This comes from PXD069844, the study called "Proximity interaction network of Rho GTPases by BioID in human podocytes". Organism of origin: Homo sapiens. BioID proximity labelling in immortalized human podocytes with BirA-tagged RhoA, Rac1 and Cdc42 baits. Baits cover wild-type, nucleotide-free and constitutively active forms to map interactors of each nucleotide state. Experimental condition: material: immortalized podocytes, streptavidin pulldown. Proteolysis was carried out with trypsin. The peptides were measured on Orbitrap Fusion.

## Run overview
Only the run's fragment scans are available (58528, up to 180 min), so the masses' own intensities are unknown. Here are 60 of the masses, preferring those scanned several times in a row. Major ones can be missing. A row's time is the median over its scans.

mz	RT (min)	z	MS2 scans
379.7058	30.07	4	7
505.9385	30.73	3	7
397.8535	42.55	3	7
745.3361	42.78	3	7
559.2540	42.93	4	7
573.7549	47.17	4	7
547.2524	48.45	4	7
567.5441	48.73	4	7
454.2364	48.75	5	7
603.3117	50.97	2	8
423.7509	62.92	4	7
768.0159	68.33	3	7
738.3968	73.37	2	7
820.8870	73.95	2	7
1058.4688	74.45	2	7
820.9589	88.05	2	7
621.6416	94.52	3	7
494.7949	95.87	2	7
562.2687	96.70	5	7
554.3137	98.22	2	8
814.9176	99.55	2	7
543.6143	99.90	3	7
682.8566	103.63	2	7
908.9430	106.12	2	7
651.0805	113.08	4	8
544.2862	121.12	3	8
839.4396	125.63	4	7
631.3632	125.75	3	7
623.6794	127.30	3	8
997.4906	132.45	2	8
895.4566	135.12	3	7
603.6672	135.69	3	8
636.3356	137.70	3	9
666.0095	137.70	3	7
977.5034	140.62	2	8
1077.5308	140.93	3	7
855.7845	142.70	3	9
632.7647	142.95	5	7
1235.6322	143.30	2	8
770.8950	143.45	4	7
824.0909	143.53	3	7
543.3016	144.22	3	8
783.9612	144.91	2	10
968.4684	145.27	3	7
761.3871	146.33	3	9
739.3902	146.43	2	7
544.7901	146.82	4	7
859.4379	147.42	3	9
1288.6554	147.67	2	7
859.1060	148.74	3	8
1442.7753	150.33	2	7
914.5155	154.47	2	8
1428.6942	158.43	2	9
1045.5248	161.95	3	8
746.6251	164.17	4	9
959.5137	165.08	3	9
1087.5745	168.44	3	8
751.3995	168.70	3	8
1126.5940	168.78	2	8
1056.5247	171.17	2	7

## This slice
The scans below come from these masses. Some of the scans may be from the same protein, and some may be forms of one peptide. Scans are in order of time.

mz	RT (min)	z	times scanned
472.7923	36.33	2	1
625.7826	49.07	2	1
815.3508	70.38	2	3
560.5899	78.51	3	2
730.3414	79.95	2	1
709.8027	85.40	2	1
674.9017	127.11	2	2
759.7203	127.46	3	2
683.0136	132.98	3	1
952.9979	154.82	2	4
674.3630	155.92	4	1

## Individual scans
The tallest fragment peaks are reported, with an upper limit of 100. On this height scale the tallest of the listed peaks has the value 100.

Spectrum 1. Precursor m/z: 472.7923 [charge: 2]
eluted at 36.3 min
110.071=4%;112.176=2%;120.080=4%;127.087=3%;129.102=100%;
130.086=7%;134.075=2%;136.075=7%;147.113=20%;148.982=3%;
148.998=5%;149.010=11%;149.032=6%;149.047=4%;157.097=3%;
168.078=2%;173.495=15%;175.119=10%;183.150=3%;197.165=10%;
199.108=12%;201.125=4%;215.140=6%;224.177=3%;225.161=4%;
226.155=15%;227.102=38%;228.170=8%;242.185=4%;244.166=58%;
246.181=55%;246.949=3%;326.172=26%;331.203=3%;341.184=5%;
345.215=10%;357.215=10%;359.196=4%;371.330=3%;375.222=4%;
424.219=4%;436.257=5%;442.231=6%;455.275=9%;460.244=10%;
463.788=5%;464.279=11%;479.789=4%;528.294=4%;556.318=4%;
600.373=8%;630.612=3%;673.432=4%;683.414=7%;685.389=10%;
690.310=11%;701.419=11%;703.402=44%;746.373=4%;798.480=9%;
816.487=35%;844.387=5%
Labelled peaks: y1 147.113; y2 244.166; y3 345.215; y7 703.402; y8 816.487; b2 242.185; b6 600.373; b7 701.419; b8 798.480; y1-H2O 129.102; y1-NH3 130.086; y2-H2O 226.155; y7-H2O 685.389; b2-H2O 224.177; b2-NH3 225.161; b7-H2O 683.414; p-H2O++ 463.788; p-NH3++ 464.279; LGST internal 359.196
Plausible peptides:
#1 KLGSTLTPK: 99%
From: Transforming acidic coiled-coil-containing protein 1 (TACC1, O75410)

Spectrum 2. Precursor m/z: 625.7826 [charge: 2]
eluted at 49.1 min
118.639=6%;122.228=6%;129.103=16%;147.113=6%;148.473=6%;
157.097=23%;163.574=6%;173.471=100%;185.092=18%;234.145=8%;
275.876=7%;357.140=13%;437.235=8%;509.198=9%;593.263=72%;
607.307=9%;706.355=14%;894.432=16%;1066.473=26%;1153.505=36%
Labelled peaks: y1 147.113; y2 234.145; y5 593.263; y8 894.432; y10 1066.473; y11 1153.505; b2 185.092; b4 357.140; y1-H2O 129.103; a2 157.097
Plausible peptides:
#1 PSGDSTLPTC(cm)SK: 99%
From: Nucleolar protein 58 (NOP58, Q9Y2X3)

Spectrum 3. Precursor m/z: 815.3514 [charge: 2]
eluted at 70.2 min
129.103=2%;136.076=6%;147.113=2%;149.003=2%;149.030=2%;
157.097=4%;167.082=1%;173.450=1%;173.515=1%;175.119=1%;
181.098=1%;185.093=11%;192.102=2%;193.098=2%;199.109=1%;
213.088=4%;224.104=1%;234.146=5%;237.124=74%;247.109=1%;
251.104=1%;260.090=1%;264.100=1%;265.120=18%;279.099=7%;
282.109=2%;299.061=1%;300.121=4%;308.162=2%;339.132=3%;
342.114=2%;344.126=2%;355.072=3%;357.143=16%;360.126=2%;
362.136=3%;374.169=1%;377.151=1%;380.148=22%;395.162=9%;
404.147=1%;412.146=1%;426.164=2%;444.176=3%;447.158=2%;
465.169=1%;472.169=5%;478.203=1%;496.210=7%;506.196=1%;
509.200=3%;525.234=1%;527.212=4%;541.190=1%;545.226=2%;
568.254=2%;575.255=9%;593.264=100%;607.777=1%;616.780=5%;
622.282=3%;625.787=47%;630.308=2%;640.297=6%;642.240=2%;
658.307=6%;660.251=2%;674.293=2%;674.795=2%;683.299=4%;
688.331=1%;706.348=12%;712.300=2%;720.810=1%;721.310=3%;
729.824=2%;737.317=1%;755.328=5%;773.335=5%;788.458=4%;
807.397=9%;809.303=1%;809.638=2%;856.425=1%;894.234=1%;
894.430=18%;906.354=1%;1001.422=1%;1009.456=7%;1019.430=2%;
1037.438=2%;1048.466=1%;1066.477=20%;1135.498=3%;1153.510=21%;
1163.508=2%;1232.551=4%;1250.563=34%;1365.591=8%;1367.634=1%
Relative to scan 2, this peptide measures about 379.14 Da heavier. Recurring here: scan 2's y1, y2, y5, y8, y10 and y11.
Labelled peaks: y1 147.113; y2 234.146; y3 395.162; y4 496.210; y5 593.264; y6 706.348; y7 807.397; y8 894.430; y9 1009.456; y10 1066.477; y11 1153.510; y12 1250.563; y12++ 625.787; y13 1365.591; y13++ 683.299; b2 265.120; b3 380.148; y1-H2O 129.103; y3-H2O 377.151; y4-H2O 478.203; y5-H2O 575.255; y6-H2O 688.331; y10-H2O 1048.466; y10-NH3++ 525.234; y11-H2O 1135.498; y11-H2O++ 568.254; y12-H2O 1232.551; y12-H2O++ 616.780; y13-H2O++ 674.293; b2-H2O 247.109; b3-H2O 362.136; b9-H2O 906.354; b10-H2O 1019.430; a2 237.124; PS-CO internal 157.097; PS-H2O internal 167.082; PT-H2O internal 181.098; PS internal 185.093; PT internal 199.109; DP internal 213.088; YD-CO internal 251.104; SGD internal 260.090; YD internal 279.099; DPS-H2O internal 282.109; DPS internal 300.121; PTC(cm)-H2O internal 342.114; DPSG internal 357.143; PTC(cm) internal 360.126; PSGDS internal 444.176; PTC(cm)S internal 447.158; PSGDST internal 545.226; immonium Y 136.076; y13-H2O++ iso1 674.795
Plausible peptides:
#1 TYDPSGDSTLPTC(cm)SK: 99%
From: Nucleolar protein 58 (NOP58, Q9Y2X3)

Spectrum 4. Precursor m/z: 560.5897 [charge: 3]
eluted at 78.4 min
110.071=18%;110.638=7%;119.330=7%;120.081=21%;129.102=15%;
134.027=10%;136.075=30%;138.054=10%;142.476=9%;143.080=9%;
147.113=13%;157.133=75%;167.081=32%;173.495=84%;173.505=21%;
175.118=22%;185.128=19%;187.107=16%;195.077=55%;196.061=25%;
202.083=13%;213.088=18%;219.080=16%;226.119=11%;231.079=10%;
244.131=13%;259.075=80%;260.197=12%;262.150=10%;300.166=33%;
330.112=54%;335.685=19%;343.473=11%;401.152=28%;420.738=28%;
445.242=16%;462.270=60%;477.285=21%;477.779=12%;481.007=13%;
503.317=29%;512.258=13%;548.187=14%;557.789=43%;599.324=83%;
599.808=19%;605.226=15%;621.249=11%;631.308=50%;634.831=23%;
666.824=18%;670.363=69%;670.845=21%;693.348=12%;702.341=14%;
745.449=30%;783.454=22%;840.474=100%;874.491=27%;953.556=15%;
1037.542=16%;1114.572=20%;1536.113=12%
Labelled peaks: y1 175.118; y2 262.150; y4 462.270; y5 599.324; y5++ 300.166; y6 670.363; y6++ 335.685; y7 783.454; y8 840.474; y8++ 420.738; y9 953.556; y9++ 477.285; y10 1114.572; y10++ 557.789; y11++ 631.308; y12++ 666.824; y13++ 702.341; y4-NH3 445.242; y13-H2O++ 693.348; b2-CH4SO 213.088; b2-H2O 259.075; b3-H2O 330.112; b4-H2O 401.152; b5-H2O 548.187; AA internal 143.080; LA-CO internal 157.133; LA internal 185.128; M(ox)A internal 219.080; immonium H 110.071
Plausible peptides:
#1 EM(ox)AAM(ox)C(cm)LGLAHSLSR: 99%
From: Nucleolar protein 58 (NOP58, Q9Y2X3)

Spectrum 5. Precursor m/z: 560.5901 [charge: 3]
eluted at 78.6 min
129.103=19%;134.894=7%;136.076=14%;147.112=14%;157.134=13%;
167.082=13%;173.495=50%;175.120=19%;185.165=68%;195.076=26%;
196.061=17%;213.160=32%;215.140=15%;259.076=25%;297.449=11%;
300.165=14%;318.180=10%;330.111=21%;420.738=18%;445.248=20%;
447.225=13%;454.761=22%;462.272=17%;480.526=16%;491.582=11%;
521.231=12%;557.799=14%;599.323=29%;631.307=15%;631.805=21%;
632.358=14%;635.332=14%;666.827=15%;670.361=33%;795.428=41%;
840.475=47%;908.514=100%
The same precursor as scan 4 and at about the same time. Recurring here: that scan's y4, y5, y5++, y6, y8, y8++, y11++ and y12++.
Labelled peaks: y1 175.120; y4 462.272; y5 599.323; y5++ 300.165; y6 670.361; y8 840.475; y8++ 420.738; y11++ 631.307; y12++ 666.827; y4-NH3 445.248; b2-H2O 259.076; b3-H2O 330.111; y11++ iso1 631.805
Plausible peptides:
#1 EM(ox)AAM(ox)C(cm)LGLAHSLSR: 99%
From: Nucleolar protein 58 (NOP58, Q9Y2X3)

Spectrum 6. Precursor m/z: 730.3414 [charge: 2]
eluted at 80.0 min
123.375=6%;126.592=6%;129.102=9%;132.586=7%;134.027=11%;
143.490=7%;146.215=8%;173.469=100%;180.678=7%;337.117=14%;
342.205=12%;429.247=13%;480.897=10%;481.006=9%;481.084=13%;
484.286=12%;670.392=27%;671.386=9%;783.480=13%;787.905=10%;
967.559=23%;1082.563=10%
Labelled peaks: y5 429.247; y8 670.392; y9 783.480; y11 967.559; y11++ 484.286; y1-H2O 129.102
Plausible peptides:
#1 ESC(cm)DPSLGLAGPGAK: 90%
From: Transforming acidic coiled-coil-containing protein 1 (TACC1, O75410)

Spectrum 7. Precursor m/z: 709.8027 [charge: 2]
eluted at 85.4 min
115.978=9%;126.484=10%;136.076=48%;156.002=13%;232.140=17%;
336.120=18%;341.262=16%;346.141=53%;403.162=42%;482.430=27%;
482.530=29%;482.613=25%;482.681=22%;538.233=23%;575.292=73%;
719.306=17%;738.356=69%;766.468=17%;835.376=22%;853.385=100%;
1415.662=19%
Labelled peaks: y2 232.140; y5 575.292; y6 738.356; y7 853.385; b3 346.141; b4 403.162; y7-H2O 835.376; GYD internal 336.120; immonium Y 136.076
Plausible peptides:
#1 (pyro)-QYAGYDYSQQGR: 99%
From: Protein YIPF5 (YIPF5, Q969M3)

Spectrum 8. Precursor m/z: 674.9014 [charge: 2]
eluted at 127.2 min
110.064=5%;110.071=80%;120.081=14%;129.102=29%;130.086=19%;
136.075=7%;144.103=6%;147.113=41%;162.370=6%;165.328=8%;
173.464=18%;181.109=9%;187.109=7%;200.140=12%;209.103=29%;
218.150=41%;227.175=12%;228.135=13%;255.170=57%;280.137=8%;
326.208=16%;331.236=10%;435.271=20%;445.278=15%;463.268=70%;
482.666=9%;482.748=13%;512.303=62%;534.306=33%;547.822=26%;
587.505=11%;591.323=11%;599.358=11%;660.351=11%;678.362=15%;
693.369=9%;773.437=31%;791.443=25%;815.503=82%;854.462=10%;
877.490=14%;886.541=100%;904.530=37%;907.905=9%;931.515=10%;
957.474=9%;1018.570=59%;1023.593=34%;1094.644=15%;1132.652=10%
Labelled peaks: y1 147.113; y2 218.150; y3 331.236; y4 445.278; y8 815.503; y9 886.541; y10 1023.593; y10++ 512.303; y11 1094.644; y11++ 547.822; b2 255.170; b3 326.208; b4 463.268; b5 534.306; b6 591.323; b7 678.362; b8 791.443; b9 904.530; b10 1018.570; y1-H2O 129.102; y1-NH3 130.086; y2-H2O 200.140; b7-H2O 660.351; b8-H2O 773.437; a2 227.175; a4 435.271; AH-CO internal 181.109; AH internal 209.103; LN internal 228.135; immonium H 110.071
Plausible peptides:
#1 (fo)-LIAHAGSLLNLAK: 90%
From: Nucleolar protein 58 (NOP58, Q9Y2X3)

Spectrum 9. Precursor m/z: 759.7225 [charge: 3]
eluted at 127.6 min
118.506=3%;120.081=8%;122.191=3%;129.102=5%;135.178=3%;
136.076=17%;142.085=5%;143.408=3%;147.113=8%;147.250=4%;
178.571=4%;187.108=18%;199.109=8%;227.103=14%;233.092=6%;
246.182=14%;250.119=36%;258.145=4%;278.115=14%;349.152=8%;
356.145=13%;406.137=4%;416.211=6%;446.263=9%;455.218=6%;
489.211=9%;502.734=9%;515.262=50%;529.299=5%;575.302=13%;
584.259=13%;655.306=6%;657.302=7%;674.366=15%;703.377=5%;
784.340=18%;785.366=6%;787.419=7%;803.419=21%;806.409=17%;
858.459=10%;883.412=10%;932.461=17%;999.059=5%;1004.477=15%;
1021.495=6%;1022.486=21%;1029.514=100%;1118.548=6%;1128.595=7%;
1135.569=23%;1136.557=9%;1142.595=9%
Labelled peaks: y1 147.113; y2 246.182; y4 446.263; y5 575.302; y6 674.366; y7 803.419; y8 932.461; y9 1029.514; y9++ 515.262; y10 1142.595; b2 278.115; b3 349.152; b7 806.409; b9 1022.486; b10 1135.569; y1-H2O 129.102; b5-H2O 489.211; b9-H2O 1004.477; b9-H2O++ 502.734; b10-NH3 1118.548; a2 250.119; PE-CO internal 199.109; PE internal 227.103; AK(cm) internal 258.145; PEE internal 356.145; PEEV internal 455.218; PEEVE internal 584.259; immonium Y 136.076
Plausible peptides:
#1 NYASAK(cm)LSELLPEEVEAEVK: 70%
From: Nucleolar protein 58 (NOP58, Q9Y2X3), if the peptide is right

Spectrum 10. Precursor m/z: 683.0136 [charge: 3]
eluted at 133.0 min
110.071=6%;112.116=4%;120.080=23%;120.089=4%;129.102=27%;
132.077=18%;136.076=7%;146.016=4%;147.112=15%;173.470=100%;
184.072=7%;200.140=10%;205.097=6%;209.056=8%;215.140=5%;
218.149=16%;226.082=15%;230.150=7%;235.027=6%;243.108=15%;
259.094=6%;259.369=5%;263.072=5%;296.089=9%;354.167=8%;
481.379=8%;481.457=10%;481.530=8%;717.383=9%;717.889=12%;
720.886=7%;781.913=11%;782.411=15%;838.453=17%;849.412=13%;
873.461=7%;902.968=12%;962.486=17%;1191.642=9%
Labelled peaks: y1 147.112; y2 218.149; y7 849.412; y8 962.486; y10 1191.642; y12++ 717.383; y13++ 781.913; y14++ 838.453; y15++ 902.968; b2 243.108; y1-H2O 129.102; y2-H2O 200.140; b2-NH3 226.082; y12++ iso1 717.889; y13++ iso1 782.411
Plausible peptides:
#1 NQEIEELTKIC(cm)DELIAK: 99%
From: Transforming acidic coiled-coil-containing protein 1 (TACC1, O75410)

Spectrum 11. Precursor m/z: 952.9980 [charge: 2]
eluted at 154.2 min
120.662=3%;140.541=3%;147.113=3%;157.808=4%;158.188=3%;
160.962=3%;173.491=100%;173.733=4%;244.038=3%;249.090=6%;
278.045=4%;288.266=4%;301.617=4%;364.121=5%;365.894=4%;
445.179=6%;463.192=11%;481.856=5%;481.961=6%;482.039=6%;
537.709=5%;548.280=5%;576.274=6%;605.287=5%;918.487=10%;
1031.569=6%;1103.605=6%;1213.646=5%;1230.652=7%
Labelled peaks: y1 147.113; y5 605.287; y8 918.487; y9 1031.569; y11 1230.652; b4 463.192; b5 576.274; y11-NH3 1213.646; b4-H2O 445.179; a5 548.280; DTM(ox) internal 364.121
Plausible peptides:
#1 VDTM(ox)IVQAISLLDDLDK: 90%
From: Nucleolar protein 58 (NOP58, Q9Y2X3)

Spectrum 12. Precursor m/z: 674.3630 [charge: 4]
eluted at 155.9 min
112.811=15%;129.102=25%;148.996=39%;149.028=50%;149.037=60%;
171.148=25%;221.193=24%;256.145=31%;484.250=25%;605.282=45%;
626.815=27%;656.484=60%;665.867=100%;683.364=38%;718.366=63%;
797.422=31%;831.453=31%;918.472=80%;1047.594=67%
Labelled peaks: y5 605.282; y6 718.366; y7 831.453; y8 918.472; b11++ 626.815; b12++ 683.364; y1-H2O 129.102
Plausible peptides:
#1 LKFSADKVDTM(ox)IVQAISLLDDLDK: 90%
From: Nucleolar protein 58 (NOP58, Q9Y2X3)

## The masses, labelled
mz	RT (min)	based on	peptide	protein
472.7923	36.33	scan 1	KLGSTLTPK	TACC1
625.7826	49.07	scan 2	PSGDSTLPTC(cm)SK	NOP58
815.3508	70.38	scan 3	TYDPSGDSTLPTC(cm)SK	NOP58
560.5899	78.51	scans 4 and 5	EM(ox)AAM(ox)C(cm)LGLAHSLSR	NOP58
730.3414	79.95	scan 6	ESC(cm)DPSLGLAGPGAK	TACC1
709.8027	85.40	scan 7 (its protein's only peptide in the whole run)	(pyro)-QYAGYDYSQQGR	YIPF5 (rests on one peptide)
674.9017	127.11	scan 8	(fo)-LIAHAGSLLNLAK	NOP58
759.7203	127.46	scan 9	NYASAK(cm)LSELLPEEVEAEVK (uncertain)	NOP58, if the peptide is right
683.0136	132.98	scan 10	NQEIEELTKIC(cm)DELIAK	TACC1
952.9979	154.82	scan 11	VDTM(ox)IVQAISLLDDLDK	NOP58
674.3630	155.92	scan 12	LKFSADKVDTM(ox)IVQAISLLDDLDK	NOP58

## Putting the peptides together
- Scans 1, 6 and 10: 3 peptides of Transforming acidic coiled-coil-containing protein 1 (TACC1, O75410). These scans cover residues 76-90, 344-352 and 784-800 of its 805 residues.
- Scans 2, 3, 4, 5, 8, 11 and 12: 6 peptides of Nucleolar protein 58 (NOP58, Q9Y2X3). These scans cover residues 134-148, 151-174, 298-310 and 427-441 of its 529 residues. Scan 9 may belong here too.